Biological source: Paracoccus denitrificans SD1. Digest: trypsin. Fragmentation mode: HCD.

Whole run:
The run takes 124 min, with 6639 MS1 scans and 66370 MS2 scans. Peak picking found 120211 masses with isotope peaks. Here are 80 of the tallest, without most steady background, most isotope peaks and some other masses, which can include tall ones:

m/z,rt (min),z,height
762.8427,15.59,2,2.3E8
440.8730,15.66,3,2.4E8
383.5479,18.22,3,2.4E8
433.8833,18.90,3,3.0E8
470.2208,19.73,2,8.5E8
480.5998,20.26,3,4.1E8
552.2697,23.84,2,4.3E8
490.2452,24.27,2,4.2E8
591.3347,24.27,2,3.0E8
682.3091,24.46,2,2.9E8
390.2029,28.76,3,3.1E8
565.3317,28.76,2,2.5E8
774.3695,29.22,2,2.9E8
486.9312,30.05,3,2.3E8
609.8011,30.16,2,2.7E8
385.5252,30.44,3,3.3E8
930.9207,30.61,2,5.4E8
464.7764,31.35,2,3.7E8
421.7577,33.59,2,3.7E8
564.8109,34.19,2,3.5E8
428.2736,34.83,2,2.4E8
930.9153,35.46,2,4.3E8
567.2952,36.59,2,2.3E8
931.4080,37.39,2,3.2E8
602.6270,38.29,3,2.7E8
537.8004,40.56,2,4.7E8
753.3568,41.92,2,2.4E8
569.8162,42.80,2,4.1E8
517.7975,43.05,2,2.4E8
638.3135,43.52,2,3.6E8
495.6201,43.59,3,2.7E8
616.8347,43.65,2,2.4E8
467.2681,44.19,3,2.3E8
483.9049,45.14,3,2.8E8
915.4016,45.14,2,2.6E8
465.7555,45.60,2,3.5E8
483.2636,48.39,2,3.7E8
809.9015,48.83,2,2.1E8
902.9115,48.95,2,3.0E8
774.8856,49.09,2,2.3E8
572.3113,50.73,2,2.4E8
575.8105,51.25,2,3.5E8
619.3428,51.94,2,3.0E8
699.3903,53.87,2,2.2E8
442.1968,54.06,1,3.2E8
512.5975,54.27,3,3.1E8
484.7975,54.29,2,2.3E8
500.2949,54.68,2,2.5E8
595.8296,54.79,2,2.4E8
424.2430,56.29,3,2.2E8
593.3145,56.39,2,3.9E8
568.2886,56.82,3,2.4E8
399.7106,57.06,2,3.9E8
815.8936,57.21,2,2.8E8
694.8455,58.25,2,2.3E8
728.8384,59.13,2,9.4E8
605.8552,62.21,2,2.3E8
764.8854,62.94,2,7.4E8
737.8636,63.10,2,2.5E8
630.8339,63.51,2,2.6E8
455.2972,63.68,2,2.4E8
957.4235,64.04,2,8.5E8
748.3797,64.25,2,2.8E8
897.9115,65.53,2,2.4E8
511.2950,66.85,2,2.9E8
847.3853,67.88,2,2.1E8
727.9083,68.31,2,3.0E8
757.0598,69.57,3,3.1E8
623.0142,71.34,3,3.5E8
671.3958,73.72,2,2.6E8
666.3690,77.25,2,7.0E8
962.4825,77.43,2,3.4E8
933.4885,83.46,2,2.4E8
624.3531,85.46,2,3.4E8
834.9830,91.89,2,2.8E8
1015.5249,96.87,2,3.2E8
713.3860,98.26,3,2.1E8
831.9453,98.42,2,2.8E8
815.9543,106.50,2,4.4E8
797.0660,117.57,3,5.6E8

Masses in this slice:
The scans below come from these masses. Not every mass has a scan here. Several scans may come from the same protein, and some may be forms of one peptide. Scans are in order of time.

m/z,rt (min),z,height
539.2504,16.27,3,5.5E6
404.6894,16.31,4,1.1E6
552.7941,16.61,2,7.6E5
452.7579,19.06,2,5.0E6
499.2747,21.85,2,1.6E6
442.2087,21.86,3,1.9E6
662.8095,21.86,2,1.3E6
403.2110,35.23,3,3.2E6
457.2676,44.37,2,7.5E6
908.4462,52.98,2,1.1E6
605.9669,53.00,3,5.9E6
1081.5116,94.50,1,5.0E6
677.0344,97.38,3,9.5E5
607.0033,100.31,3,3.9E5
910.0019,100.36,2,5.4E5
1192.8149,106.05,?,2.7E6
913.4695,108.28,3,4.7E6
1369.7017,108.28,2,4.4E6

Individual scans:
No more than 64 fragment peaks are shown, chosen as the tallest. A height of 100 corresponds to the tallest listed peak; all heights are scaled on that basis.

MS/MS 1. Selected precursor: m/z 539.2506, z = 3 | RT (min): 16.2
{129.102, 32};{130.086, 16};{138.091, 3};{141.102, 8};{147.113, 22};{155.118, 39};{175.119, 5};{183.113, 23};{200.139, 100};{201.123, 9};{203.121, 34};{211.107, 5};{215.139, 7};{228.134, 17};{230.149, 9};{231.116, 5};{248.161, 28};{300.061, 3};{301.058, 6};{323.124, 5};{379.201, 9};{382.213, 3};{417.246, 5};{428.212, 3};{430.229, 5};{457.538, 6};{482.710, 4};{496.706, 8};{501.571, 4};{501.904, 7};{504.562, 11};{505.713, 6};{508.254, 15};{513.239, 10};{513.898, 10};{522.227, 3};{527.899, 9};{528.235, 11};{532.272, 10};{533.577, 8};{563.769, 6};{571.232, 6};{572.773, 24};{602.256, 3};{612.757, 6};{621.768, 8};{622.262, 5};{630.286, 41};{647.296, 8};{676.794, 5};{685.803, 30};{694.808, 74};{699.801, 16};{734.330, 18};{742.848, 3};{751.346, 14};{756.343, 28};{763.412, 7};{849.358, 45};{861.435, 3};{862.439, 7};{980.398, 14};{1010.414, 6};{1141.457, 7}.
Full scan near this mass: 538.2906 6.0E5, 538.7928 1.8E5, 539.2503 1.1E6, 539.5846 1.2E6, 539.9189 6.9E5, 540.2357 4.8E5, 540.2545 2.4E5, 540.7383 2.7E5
Likeliest peptide: NLEDEHDREVMTK
Estimated probability: 0.99
Other contenders: none found
Annotated peaks: 129.102 y1-H2O; 130.086 y1-NH3; 147.113 y1; 200.139 a2; 203.121 int. VM-CO; 211.107 b2-NH3; 228.134 b2; 230.149 y2-H2O; 231.116 int. VM; 248.161 y2; 379.201 y3; 382.213 y6^2; 496.706 b8-NH3^2; 508.254 y8^2; 533.577 parent-NH3^3; 563.769 y9-H2O^2; 572.773 y9^2; 621.768 y10-NH3^2; 630.286 y10^2; 685.803 y11-H2O^2; 694.808 y11^2; 751.346 y12^2; 763.412 y6

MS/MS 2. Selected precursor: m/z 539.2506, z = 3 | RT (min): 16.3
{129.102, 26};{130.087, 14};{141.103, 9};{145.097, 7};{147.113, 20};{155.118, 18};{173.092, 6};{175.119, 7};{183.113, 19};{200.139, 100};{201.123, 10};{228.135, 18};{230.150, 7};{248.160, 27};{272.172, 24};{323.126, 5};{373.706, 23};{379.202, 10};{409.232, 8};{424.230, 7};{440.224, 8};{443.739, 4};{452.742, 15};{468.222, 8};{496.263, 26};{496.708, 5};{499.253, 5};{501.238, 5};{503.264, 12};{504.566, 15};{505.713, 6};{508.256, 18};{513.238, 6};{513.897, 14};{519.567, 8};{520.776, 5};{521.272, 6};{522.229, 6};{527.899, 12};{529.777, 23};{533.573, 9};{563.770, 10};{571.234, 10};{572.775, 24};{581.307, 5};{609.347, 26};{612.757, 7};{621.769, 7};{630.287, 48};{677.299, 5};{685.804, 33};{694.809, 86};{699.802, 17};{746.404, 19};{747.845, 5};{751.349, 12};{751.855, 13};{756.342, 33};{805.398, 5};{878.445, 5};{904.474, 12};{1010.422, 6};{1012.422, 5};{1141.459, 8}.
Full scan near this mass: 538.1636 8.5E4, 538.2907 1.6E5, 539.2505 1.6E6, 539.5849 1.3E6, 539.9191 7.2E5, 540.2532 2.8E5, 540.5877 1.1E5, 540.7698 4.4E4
Same precursor as scan 1 and at about the same time. Recurring here: scan 1's y1, y2, y3, y8^2, y9^2, y10^2, y11^2 and y12^2.
Likeliest peptide: NLEDEHDREVMTK
Estimated probability: 0.99
Other contenders: none found
Annotated peaks: 129.102 y1-H2O; 130.087 y1-NH3; 147.113 y1; 200.139 a2; 228.135 b2; 230.150 y2-H2O; 248.160 y2; 379.202 y3; 496.708 b8-NH3^2; 499.253 y8-H2O^2; 501.238 y12^3; 508.256 y8^2; 533.573 parent-NH3^3; 563.770 y9-H2O^2; 572.775 y9^2; 621.769 y10-NH3^2; 630.287 y10^2; 685.804 y11-H2O^2; 694.809 y11^2; 751.349 y12^2; 751.855 y12^2 M+1; 878.445 y7

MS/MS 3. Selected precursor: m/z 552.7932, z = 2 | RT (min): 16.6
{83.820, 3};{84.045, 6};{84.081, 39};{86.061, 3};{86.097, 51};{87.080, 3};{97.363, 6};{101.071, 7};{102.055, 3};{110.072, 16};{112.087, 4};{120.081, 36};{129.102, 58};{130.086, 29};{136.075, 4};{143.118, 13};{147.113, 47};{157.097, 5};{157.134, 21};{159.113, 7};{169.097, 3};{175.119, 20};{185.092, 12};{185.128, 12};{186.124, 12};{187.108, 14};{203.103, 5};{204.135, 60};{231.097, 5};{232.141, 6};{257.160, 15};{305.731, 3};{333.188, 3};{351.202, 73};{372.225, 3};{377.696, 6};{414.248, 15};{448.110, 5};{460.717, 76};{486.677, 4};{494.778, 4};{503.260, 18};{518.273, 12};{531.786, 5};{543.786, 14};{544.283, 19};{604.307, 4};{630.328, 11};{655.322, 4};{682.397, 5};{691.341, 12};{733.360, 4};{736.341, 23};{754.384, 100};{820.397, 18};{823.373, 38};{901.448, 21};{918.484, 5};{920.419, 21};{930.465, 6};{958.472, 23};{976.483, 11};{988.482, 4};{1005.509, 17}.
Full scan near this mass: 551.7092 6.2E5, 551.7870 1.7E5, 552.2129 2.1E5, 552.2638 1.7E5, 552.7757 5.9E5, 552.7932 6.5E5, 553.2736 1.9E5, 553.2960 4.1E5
Likeliest peptide: VSARPQDFGK
Estimated probability: 0.99
Other contenders: none found
Annotated peaks: 84.045 immonium Q-NH3; 84.081 immonium K-NH3; 101.071 immonium Q; 112.087 immonium R-NH3; 120.081 immonium F; 129.102 y1-H2O; 130.086 y1-NH3; 147.113 y1; 159.113 a2; 169.097 b2-H2O; 186.124 y2-H2O; 187.108 b2; 204.135 y2; 351.202 y3; 377.696 b7^2; 414.248 b4; 503.260 y9^2; 543.786 parent-H2O^2; 544.283 parent-NH3^2; 691.341 y6; 754.384 b7; 901.448 b8; 918.484 y8; 958.472 b9; 988.482 y9-NH3; 1005.509 y9
Likely interfering peptide: IAPSGTNMTGR [z=2] - 175.119 y1; 185.128 b2; 232.141 y2; 333.188 y3; 736.341 y7; 823.373 y8; 920.419 y9

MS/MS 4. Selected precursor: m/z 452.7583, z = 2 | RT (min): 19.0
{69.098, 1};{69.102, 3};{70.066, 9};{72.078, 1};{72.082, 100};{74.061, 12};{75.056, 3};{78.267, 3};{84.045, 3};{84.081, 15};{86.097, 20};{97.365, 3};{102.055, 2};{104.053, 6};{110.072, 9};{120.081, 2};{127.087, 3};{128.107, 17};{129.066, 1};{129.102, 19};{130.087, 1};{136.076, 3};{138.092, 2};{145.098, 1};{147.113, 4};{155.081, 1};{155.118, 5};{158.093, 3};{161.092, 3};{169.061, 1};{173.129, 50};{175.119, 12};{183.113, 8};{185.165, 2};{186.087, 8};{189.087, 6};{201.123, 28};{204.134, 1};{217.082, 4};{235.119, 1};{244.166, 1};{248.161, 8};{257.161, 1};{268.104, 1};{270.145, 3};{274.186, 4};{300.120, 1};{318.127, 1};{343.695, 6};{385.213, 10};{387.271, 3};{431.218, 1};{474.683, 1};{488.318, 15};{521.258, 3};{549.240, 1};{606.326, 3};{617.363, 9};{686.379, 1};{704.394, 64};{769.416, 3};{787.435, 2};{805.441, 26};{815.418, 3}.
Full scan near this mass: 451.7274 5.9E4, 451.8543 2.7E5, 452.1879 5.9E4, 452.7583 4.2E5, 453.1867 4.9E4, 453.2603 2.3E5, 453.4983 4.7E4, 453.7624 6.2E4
Likeliest peptide: VTSETIVR
Estimated probability: 0.99
Other contenders: none found
Annotated peaks: 72.082 immonium V; 74.061 immonium T; 84.045 immonium E-H2O; 86.097 immonium L/I; 102.055 immonium E; 158.093 y1-NH3; 161.092 int. TS-CO; 173.129 a2; 175.119 y1; 183.113 b2-H2O; 189.087 int. TS; 201.123 b2; 217.082 int. SE; 257.161 y2-NH3; 270.145 b3-H2O; 274.186 y2; 300.120 int. TSE-H2O; 318.127 int. TSE; 343.695 y6-H2O^2; 387.271 y3; 488.318 y4; 617.363 y5; 686.379 y6-H2O; 704.394 y6; 787.435 y7-H2O; 805.441 y7

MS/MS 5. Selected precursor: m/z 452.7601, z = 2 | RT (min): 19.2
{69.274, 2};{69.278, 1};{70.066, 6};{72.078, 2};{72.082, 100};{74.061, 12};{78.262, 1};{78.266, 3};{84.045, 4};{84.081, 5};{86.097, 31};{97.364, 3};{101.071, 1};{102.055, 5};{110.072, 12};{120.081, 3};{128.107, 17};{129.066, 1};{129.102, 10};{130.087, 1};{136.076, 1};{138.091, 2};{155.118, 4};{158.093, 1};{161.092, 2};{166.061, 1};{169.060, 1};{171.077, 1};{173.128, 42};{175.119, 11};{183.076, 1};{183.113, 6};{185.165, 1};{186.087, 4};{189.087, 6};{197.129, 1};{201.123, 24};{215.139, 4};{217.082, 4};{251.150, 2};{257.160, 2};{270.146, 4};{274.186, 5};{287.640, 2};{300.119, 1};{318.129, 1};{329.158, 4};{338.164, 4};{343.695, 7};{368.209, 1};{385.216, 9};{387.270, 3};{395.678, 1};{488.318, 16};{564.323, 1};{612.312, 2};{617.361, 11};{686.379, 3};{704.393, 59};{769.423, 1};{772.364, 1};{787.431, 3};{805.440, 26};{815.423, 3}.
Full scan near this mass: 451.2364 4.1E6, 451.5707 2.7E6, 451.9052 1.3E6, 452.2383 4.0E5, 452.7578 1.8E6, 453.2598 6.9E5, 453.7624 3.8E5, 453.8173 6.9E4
The same precursor as scan 4 and at about the same time. Recurring here: scan 4's b2, y1, y2, y3, y4, y5, y6 and y7.
Likeliest peptide: VTSETIVR
Estimated probability: 0.99
Other contenders: none found
Annotated peaks: 72.082 immonium V; 74.061 immonium T; 84.045 immonium E-H2O; 86.097 immonium L/I; 102.055 immonium E; 158.093 y1-NH3; 161.092 int. TS-CO; 171.077 int. TS-H2O; 173.128 a2; 175.119 y1; 183.113 b2-H2O; 189.087 int. TS; 197.129 int. TI-H2O; 201.123 b2; 215.139 int. TI; 217.082 int. SE; 257.160 y2-NH3; 270.146 b3-H2O; 274.186 y2; 300.119 int. TSE-H2O; 318.129 int. TSE; 343.695 y6-H2O^2; 387.270 y3; 488.318 y4; 617.361 y5; 686.379 y6-H2O; 704.393 y6; 787.431 y7-H2O; 805.440 y7

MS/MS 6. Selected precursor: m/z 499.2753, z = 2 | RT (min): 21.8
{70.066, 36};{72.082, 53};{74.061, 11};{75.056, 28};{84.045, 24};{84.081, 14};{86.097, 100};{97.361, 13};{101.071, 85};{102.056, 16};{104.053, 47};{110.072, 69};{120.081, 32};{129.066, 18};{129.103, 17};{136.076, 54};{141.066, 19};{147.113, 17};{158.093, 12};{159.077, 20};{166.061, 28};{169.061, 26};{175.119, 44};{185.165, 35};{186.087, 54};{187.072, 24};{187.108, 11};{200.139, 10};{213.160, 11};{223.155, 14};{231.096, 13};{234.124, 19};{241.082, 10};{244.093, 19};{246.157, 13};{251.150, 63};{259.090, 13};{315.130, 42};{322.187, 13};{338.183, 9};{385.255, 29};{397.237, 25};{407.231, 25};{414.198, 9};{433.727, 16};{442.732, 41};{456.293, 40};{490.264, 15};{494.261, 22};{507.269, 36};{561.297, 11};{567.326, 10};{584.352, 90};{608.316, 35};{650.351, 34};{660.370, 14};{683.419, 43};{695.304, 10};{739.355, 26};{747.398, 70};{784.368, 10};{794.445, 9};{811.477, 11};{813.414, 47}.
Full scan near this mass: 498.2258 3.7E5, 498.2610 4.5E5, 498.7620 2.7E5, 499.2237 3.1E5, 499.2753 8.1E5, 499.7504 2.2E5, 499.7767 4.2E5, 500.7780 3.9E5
Likeliest peptide: ADQVQAPIR
Estimated probability: 0.99
Other contenders: none found
Annotated peaks: 70.066 immonium P; 72.082 immonium V; 84.045 immonium Q-NH3; 86.097 immonium L/I; 101.071 immonium Q; 158.093 y1-NH3; 159.077 a2; 169.061 b2-H2O; 175.119 y1; 187.072 b2; 315.130 b3; 385.255 y3; 414.198 b4; 456.293 y4; 490.264 parent-H2O^2; 567.326 y5-NH3; 584.352 y5; 683.419 y6; 794.445 y7-NH3; 811.477 y7
Likely interfering peptide: GQYGVSPYK [z=2] - 147.113 y1; 186.087 b2; 407.231 y3; 494.261 y4; 650.351 y6; 813.414 y7

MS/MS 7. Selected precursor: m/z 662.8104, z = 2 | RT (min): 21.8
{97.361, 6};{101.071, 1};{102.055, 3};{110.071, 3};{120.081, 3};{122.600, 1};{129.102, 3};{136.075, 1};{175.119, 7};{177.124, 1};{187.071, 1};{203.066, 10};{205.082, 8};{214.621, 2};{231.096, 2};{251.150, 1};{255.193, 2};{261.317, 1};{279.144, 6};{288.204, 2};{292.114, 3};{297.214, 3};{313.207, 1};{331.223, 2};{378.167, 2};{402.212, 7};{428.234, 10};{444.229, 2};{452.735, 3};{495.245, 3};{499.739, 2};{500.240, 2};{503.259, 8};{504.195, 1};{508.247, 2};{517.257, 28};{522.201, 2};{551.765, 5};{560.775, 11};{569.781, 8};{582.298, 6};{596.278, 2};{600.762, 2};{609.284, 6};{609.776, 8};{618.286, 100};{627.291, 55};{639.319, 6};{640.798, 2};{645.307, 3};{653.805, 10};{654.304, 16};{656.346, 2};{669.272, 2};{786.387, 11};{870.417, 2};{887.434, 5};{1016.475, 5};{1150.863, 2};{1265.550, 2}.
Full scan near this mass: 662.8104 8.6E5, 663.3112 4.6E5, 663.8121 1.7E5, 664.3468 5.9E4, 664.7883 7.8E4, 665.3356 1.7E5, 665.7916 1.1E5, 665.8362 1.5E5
Likeliest peptide: RRDEVFTESDA
Estimated probability: 0.99
Other contenders: none found
Annotated peaks: 102.055 immonium E; 120.081 immonium F; 187.071 y2-H2O; 203.066 int. SD; 205.082 y2; 231.096 int. TE; 292.114 y3; 313.207 b2; 378.167 int. FTE; 402.212 b6^2; 428.234 b3; 452.735 b7^2; 504.195 y5-H2O; 508.247 b8-H2O^2; 517.257 b8^2; 522.201 y5; 551.765 b9-H2O^2; 560.775 b9^2; 609.284 b10-H2O^2; 609.776 b10-NH3^2; 618.286 b10^2; 639.319 b5-NH3; 653.805 parent-H2O^2; 654.304 parent-NH3^2; 656.346 b5; 669.272 y6; 786.387 b6-NH3; 887.434 b7-NH3; 1016.475 b8-NH3

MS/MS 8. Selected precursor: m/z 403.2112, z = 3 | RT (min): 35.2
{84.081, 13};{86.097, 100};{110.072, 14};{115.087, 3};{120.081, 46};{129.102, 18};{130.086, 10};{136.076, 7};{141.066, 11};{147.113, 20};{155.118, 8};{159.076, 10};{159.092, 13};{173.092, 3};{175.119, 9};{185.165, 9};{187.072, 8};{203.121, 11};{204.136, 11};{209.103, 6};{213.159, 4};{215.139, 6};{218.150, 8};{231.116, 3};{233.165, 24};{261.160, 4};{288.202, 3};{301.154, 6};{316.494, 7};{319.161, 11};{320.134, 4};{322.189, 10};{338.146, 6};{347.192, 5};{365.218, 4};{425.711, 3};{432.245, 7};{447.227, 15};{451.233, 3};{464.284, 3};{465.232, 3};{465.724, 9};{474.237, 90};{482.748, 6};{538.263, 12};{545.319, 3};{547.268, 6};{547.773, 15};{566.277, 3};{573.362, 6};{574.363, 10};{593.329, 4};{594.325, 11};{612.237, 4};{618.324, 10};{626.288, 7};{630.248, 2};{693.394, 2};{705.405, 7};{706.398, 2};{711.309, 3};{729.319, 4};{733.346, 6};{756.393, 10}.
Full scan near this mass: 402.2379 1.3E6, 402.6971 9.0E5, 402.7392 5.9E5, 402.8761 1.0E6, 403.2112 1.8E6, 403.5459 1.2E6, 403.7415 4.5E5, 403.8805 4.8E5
Likeliest peptide: LFPNREEFR
Estimated probability: 0.90
Other contenders: none found
Annotated peaks: 86.097 immonium L/I; 120.081 immonium F; 175.119 y1; 233.165 a2; 261.160 b2; 316.494 y7^3; 322.189 y2; 425.711 y6^2; 451.233 y3; 465.232 y7-H2O^2; 465.724 y7-NH3^2; 474.237 y7^2; 547.773 y8^2; 626.288 int. PNREE
Likely interfering peptide: IEAHYEVFAK [z=3] - 147.113 y1; 218.150 y2; 365.218 y3; 464.284 y4; 593.329 y5; 756.393 y6

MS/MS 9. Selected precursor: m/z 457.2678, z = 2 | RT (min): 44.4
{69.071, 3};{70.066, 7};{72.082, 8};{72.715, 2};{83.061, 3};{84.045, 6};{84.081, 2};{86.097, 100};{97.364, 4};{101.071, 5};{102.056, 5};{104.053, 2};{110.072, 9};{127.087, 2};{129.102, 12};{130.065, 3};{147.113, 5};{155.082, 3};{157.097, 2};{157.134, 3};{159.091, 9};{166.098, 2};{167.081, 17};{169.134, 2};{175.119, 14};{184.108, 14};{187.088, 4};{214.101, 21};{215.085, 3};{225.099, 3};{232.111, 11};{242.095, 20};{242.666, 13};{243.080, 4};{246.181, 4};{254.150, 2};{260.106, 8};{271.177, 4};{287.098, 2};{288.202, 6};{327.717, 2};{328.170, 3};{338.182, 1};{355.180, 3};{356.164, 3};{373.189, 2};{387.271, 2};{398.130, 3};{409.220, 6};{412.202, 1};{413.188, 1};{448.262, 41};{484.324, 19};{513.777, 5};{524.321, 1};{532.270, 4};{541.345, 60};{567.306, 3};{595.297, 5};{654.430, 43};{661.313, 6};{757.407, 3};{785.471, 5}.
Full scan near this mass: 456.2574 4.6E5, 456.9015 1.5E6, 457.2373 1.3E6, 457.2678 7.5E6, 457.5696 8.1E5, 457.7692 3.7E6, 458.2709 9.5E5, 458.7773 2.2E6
Likeliest peptide: QMIGPVLR
Estimated probability: 0.99
Other contenders: none found
Annotated peaks: 70.066 immonium P; 72.082 immonium V; 84.045 immonium Q-NH3; 86.097 immonium L/I; 101.071 a1; 104.053 immonium M; 127.087 int. GP-CO; 155.082 int. GP; 175.119 y1; 232.111 a2; 242.095 b2-H2O; 242.666 y4^2; 243.080 b2-NH3; 254.150 int. GPV; 260.106 b2; 271.177 y5^2; 288.202 y2; 327.717 y6^2; 355.180 b3-H2O; 356.164 b3-NH3; 373.189 b3; 387.271 y3; 412.202 b4-H2O; 413.188 b4-NH3; 448.262 parent-H2O^2; 484.324 y4; 524.321 y5-NH3; 541.345 y5; 654.430 y6; 785.471 y7
Likely interfering peptide: HSLAWIEGNDVK [z=3] - 147.113 y1; 225.099 b2; 246.181 y2; 338.182 b3; 409.220 b4; 532.270 y5; 595.297 b5; 661.313 y6

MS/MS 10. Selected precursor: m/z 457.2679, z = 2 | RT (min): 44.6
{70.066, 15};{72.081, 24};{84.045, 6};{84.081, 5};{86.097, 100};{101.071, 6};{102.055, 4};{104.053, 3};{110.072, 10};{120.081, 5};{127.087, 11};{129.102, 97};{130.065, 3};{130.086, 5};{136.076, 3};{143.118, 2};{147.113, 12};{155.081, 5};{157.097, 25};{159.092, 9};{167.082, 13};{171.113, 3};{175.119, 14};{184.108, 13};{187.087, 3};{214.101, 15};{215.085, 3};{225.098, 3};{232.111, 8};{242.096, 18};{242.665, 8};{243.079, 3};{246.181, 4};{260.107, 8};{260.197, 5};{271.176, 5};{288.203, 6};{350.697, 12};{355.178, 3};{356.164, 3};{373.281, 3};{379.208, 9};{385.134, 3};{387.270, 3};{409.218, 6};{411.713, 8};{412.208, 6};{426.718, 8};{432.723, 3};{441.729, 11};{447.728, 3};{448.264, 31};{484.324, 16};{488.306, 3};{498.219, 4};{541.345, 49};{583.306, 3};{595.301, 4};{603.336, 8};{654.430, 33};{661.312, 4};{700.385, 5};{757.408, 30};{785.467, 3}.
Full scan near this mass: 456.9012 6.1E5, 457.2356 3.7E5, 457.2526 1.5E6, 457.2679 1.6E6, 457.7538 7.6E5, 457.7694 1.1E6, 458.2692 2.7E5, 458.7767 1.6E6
Same precursor as scan 9 and at about the same time. The peaks in common include scan 9's y2, y3, y4, y4^2, y5, y5^2, y6 and y7.
Likeliest peptide: QMIGPVLR
Estimated probability: 0.99
Other contenders: none found
Annotated peaks: 70.066 immonium P; 72.081 immonium V; 84.045 immonium Q-NH3; 86.097 immonium L/I; 101.071 a1; 104.053 immonium M; 127.087 int. GP-CO; 143.118 int. IG-CO; 155.081 int. GP; 171.113 int. IG; 175.119 y1; 232.111 a2; 242.096 b2-H2O; 242.665 y4^2; 243.079 b2-NH3; 260.107 b2; 271.176 y5^2; 288.203 y2; 355.178 b3-H2O; 356.164 b3-NH3; 387.270 y3; 448.264 parent-H2O^2; 484.324 y4; 541.345 y5; 654.430 y6; 785.467 y7
Likely interfering peptide: GVGPDDLLK [z=2] - 147.113 y1; 157.097 b2; 260.197 y2; 373.281 y3; 488.306 y4; 603.336 y5; 700.385 y6; 757.408 y7

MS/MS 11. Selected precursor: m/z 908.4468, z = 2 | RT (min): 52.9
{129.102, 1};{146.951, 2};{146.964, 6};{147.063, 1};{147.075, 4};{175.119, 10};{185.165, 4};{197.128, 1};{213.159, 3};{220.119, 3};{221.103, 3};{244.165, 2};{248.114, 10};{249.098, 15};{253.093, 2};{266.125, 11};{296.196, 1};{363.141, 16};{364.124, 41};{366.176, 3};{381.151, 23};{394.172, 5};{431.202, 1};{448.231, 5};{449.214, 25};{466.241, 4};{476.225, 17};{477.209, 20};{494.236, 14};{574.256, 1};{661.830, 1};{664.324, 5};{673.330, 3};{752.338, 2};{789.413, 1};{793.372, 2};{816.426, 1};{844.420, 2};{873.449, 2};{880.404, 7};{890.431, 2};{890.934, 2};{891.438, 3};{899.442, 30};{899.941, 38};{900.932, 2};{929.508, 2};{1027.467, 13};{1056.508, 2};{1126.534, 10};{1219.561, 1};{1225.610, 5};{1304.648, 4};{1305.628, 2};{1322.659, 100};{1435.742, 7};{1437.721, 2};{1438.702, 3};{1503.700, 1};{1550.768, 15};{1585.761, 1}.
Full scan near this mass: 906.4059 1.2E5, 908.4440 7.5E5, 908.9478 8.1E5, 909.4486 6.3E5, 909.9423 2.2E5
Likeliest peptide: QHDIPVVFSESTVSDR
Estimated probability: 0.99
Other contenders: none found
Annotated peaks: 175.119 y1; 197.128 int. PV; 248.114 b2-H2O; 249.098 b2-NH3; 253.093 int. HD; 266.125 b2; 296.196 int. PVV; 363.141 b3-H2O; 364.124 b3-NH3; 366.176 int. HDI; 381.151 b3; 466.241 a4; 476.225 b4-H2O; 477.209 b4-NH3; 494.236 b4; 574.256 b5-NH3; 661.830 y12^2; 664.324 y6; 673.330 b6-NH3; 793.372 y7; 844.420 y15^2; 880.404 y8; 899.442 parent-H2O^2; 899.941 parent-NH3^2; 1027.467 y9; 1126.534 y10; 1225.610 y11; 1304.648 y12-H2O; 1305.628 y12-NH3; 1322.659 y12; 1435.742 y13; 1550.768 y14

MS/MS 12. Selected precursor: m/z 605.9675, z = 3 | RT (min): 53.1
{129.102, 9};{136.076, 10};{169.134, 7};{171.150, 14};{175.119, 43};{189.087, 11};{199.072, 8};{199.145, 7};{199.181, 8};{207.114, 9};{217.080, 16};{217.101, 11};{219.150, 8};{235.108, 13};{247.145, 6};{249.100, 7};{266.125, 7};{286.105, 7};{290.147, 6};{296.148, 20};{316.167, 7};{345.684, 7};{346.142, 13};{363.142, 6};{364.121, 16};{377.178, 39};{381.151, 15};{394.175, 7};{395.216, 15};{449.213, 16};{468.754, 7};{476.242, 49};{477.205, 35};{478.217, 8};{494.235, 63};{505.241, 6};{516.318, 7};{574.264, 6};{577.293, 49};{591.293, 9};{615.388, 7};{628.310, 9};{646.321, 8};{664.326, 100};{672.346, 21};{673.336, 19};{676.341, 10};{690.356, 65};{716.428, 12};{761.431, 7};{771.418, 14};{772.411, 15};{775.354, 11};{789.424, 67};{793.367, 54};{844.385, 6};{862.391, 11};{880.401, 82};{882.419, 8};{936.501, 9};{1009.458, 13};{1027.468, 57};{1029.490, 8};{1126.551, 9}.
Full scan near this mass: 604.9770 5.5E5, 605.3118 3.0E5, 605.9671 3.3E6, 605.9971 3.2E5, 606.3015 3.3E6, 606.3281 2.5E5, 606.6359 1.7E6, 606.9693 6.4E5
Same neutral mass as scan 11, at another charge and at about the same time. Recurring here: that scan's b2, b3, b4, y1, y6, y7, y8 and y9.
Likeliest peptide: QHDIPVVFSESTVSDR
Estimated probability: 0.99
Other contenders: none found
Annotated peaks: 171.150 int. VV-CO; 175.119 y1; 189.087 int. ST; 199.072 int. SE-H2O; 199.145 int. VV; 207.114 int. FS-CO; 217.080 int. SE; 219.150 int. VF-CO; 235.108 int. FS; 247.145 int. VF; 249.100 b2-NH3; 266.125 b2; 290.147 y2; 296.148 b5^2; 345.684 b6^2; 363.142 b3-H2O; 364.121 b3-NH3; 377.178 y3; 381.151 b3; 395.216 b7^2; 468.754 b8^2; 476.242 y4; 477.205 b4-NH3; 494.235 b4; 574.264 b5-NH3; 577.293 y5; 591.293 b5; 646.321 y6-H2O; 664.326 y6; 672.346 b6-H2O; 673.336 b6-NH3; 690.356 b6; 761.431 a7; 771.418 b7-H2O; 775.354 y7-H2O; 789.424 b7; 793.367 y7; 862.391 y8-H2O; 880.401 y8; 936.501 b8; 1009.458 y9-H2O; 1027.468 y9

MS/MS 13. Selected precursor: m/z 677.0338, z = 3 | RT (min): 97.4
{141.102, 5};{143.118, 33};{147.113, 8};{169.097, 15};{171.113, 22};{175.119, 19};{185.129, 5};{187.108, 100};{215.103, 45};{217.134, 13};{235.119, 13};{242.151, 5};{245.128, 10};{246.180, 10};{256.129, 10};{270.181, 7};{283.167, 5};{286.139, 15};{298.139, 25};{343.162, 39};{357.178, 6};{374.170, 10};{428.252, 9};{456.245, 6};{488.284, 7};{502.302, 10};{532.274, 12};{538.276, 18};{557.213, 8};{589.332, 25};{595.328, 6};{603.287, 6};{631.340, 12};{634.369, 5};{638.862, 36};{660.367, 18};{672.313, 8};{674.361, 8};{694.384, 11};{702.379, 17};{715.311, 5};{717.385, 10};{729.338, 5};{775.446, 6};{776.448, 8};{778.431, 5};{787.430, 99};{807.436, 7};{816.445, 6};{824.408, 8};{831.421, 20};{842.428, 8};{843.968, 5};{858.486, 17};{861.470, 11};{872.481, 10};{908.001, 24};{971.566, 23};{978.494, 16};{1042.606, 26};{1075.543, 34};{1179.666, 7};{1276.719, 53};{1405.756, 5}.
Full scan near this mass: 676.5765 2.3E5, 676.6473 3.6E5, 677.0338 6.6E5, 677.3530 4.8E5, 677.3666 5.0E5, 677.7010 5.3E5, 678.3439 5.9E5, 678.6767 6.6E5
Likeliest peptide: DVAGLPAEPHALALWLAER
Estimated probability: 0.99
Other contenders: none found
Annotated peaks: 141.102 int. PA-CO; 143.118 int. VA-CO; 169.097 int. PA; 171.113 int. VA; 175.119 y1; 187.108 a2; 215.103 b2; 235.119 int. PH; 242.151 int. AGL; 286.139 b3; 298.139 int. PAE; 343.162 b4; 428.252 a5; 456.245 b5; 488.284 y4; 603.287 int. PAEPHA; 638.862 y11^2; 674.361 y5; 694.384 y12-H2O^2; 778.431 y14-H2O^2; 787.430 y14^2; 843.968 y15^2; 858.486 y7; 872.481 y16^2; 908.001 y17^2; 971.566 y8; 1042.606 y9; 1179.666 y10; 1276.719 y11; 1405.756 y12
Likely interfering peptide: LADTAAELGLPFEAVELDR [z=3] - 185.129 b2; 532.274 y4; 631.340 y5; 702.379 y6; 831.421 y7; 842.428 b9; 978.494 y8; 1075.543 y9

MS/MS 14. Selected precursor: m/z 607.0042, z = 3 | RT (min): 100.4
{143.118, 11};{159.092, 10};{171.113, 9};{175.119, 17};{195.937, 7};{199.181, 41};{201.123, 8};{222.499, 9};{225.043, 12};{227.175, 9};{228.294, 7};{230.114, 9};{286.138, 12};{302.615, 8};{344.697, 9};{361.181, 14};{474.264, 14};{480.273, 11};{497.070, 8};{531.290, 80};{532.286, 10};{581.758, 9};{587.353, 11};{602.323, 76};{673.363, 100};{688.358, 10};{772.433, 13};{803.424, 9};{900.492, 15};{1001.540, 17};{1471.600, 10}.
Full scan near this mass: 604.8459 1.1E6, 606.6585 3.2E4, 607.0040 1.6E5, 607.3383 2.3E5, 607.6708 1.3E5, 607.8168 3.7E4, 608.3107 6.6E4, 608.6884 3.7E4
Likeliest peptide: ILSYDILTGAVAAGLADR
Estimated probability: 0.99
Other contenders: none found
Annotated peaks: 143.118 int. AV-CO; 171.113 int. AV; 175.119 y1; 199.181 a2; 201.123 int. LS; 227.175 b2; 230.114 int. TGA; 361.181 y3; 474.264 y4; 531.290 y5; 602.323 y6; 673.363 y7; 772.433 y8; 900.492 y10; 1001.540 y11

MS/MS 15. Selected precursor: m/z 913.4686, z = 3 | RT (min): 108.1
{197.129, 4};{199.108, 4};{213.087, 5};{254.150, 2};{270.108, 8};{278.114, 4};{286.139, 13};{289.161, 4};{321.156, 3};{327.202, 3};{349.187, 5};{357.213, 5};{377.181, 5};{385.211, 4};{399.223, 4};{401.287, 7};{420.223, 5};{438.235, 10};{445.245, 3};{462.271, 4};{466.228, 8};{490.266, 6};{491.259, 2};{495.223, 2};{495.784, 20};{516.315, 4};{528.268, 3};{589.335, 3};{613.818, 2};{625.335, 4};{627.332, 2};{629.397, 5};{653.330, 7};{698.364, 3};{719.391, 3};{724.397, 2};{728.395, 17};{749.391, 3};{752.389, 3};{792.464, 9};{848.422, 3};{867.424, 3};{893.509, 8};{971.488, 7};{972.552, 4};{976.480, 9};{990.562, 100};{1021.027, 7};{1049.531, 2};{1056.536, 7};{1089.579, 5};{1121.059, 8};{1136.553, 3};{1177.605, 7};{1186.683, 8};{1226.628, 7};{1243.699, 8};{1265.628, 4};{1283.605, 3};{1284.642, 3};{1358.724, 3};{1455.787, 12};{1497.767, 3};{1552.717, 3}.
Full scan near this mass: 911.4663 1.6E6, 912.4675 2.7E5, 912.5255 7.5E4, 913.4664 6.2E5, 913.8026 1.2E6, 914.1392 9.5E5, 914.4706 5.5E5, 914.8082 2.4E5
Likeliest peptide: YGGVLYVDSLSEPDGPVPTYLDLLR
Estimated probability: 0.99
Other contenders: none found
Annotated peaks: 197.129 int. PV; 199.108 int. PT; 213.087 int. PD; 254.150 int. GPV; 270.108 int. PDG; 278.114 b3; 327.202 int. GGVL; 349.187 a4; 377.181 b4; 401.287 y3; 462.271 a5; 466.228 int. PDGPV; 490.266 b5; 495.784 y8^2; 516.315 y4; 625.335 a6; 629.397 y5; 653.330 b6; 719.391 y13-H2O^2; 728.395 y13^2; 792.464 y6; 867.424 b8; 893.509 y7; 972.552 y8-H2O; 990.562 y8; 1049.531 b10-H2O; 1136.553 b11-H2O; 1186.683 y10; 1243.699 y11; 1283.605 b12; 1358.724 y12; 1455.787 y13; 1552.717 b15
Likely interfering peptide: VADVLEAVDETVSALHIGAGASGGISGSR [z=3] - 286.139 b3; 627.332 b6; 848.422 y10; 976.480 y12; 1226.628 y14; 1497.767 y17

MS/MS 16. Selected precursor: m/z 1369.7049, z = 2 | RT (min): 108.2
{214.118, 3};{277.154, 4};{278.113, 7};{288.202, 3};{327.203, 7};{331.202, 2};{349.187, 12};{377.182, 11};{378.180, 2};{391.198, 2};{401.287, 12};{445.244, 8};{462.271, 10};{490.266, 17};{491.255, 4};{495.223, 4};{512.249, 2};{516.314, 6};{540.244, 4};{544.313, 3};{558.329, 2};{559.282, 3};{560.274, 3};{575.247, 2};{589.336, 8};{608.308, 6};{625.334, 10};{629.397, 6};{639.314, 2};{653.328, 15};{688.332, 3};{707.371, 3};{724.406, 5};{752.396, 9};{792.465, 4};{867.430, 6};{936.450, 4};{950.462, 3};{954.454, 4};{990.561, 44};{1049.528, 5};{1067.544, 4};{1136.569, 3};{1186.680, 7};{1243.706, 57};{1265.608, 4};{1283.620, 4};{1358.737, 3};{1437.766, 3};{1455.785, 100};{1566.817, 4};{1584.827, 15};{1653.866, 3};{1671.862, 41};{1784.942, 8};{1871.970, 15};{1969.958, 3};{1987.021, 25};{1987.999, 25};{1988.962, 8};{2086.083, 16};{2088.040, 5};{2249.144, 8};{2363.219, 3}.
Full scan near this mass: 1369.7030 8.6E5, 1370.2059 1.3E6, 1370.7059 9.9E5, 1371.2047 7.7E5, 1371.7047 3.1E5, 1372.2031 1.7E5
Same neutral mass as scan 15, in a different charge state and at about the same time. Shared peaks include that scan's y4, y5, y6, y8, y10, y11, y12 and y13.
Likeliest peptide: YGGVLYVDSLSEPDGPVPTYLDLLR
Estimated probability: 0.99
Other contenders: none found
Annotated peaks: 214.118 int. GGV; 277.154 int. LY; 278.113 b3; 288.202 y2; 327.203 int. GGVL; 349.187 a4; 377.182 b4; 401.287 y3; 462.271 a5; 490.266 b5; 516.314 y4; 625.334 a6; 629.397 y5; 653.328 b6; 724.406 a7; 752.396 b7; 792.465 y6; 867.430 b8; 936.450 b9-H2O; 954.454 b9; 990.561 y8; 1049.528 b10-H2O; 1067.544 b10; 1136.569 b11-H2O; 1186.680 y10; 1243.706 y11; 1265.608 b12-H2O; 1283.620 b12; 1358.737 y12; 1437.766 y13-H2O; 1455.785 y13; 1566.817 y14-H2O; 1584.827 y14; 1653.866 y15-H2O; 1671.862 y15; 1784.942 y16; 1871.970 y17; 1969.958 y18-NH3; 1987.021 y18; 2086.083 y19; 2249.144 y20

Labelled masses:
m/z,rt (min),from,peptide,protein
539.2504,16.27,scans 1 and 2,NLEDEHDREVMTK,DUF112 domain-containing protein (A1BAC2)
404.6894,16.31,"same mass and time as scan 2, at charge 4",NLEDEHDREVMTK,DUF112 domain-containing protein (A1BAC2)
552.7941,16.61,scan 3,VSARPQDFGK,DUF112 domain-containing protein (A1BAC2)
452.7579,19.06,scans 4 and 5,VTSETIVR,Periplasmic solute binding protein (A1B1H0)
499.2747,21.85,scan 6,ADQVQAPIR,dihydroneopterin aldolase (A1AZG1)
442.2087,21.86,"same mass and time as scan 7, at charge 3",RRDEVFTESDA,DUF112 domain-containing protein (A1BAC2)
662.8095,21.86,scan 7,RRDEVFTESDA,DUF112 domain-containing protein (A1BAC2)
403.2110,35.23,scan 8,LFPNREEFR,DUF112 domain-containing protein (A1BAC2)
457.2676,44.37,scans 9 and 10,QMIGPVLR,DUF112 domain-containing protein (A1BAC2)
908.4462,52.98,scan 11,QHDIPVVFSESTVSDR,Periplasmic solute binding protein (A1B1H0)
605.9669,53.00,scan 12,QHDIPVVFSESTVSDR,Periplasmic solute binding protein (A1B1H0)
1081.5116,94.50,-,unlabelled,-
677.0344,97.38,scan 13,DVAGLPAEPHALALWLAER,dihydroneopterin aldolase (A1AZG1)
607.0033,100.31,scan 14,ILSYDILTGAVAAGLADR,dihydroneopterin aldolase (A1AZG1)
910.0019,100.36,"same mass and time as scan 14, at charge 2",ILSYDILTGAVAAGLADR,dihydroneopterin aldolase (A1AZG1)
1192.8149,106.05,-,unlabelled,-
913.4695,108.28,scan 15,YGGVLYVDSLSEPDGPVPTYLDLLR,Periplasmic solute binding protein (A1B1H0)
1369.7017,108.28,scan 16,YGGVLYVDSLSEPDGPVPTYLDLLR,Periplasmic solute binding protein (A1B1H0)

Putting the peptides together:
- Scans 1, 2, 3, 7, 8, 9 and 10: 5 peptides of DUF112 domain-containing protein (Pden_4402, A1BAC2). These scans cover residues 222-234, 239-255, 285-294 and 492-502 of its 502 residues.
- Scans 4, 5, 11, 12, 15 and 16: 3 peptides of Periplasmic solute binding protein (Pden_1259, A1B1H0). These scans cover residues 236-251 and 264-296 of its 301 residues.
- Scans 6, 13 and 14: 3 peptides of dihydroneopterin aldolase (Pden_0543, A1AZG1). These scans cover residues 65-82, 134-142 and 224-242 of its 272 residues.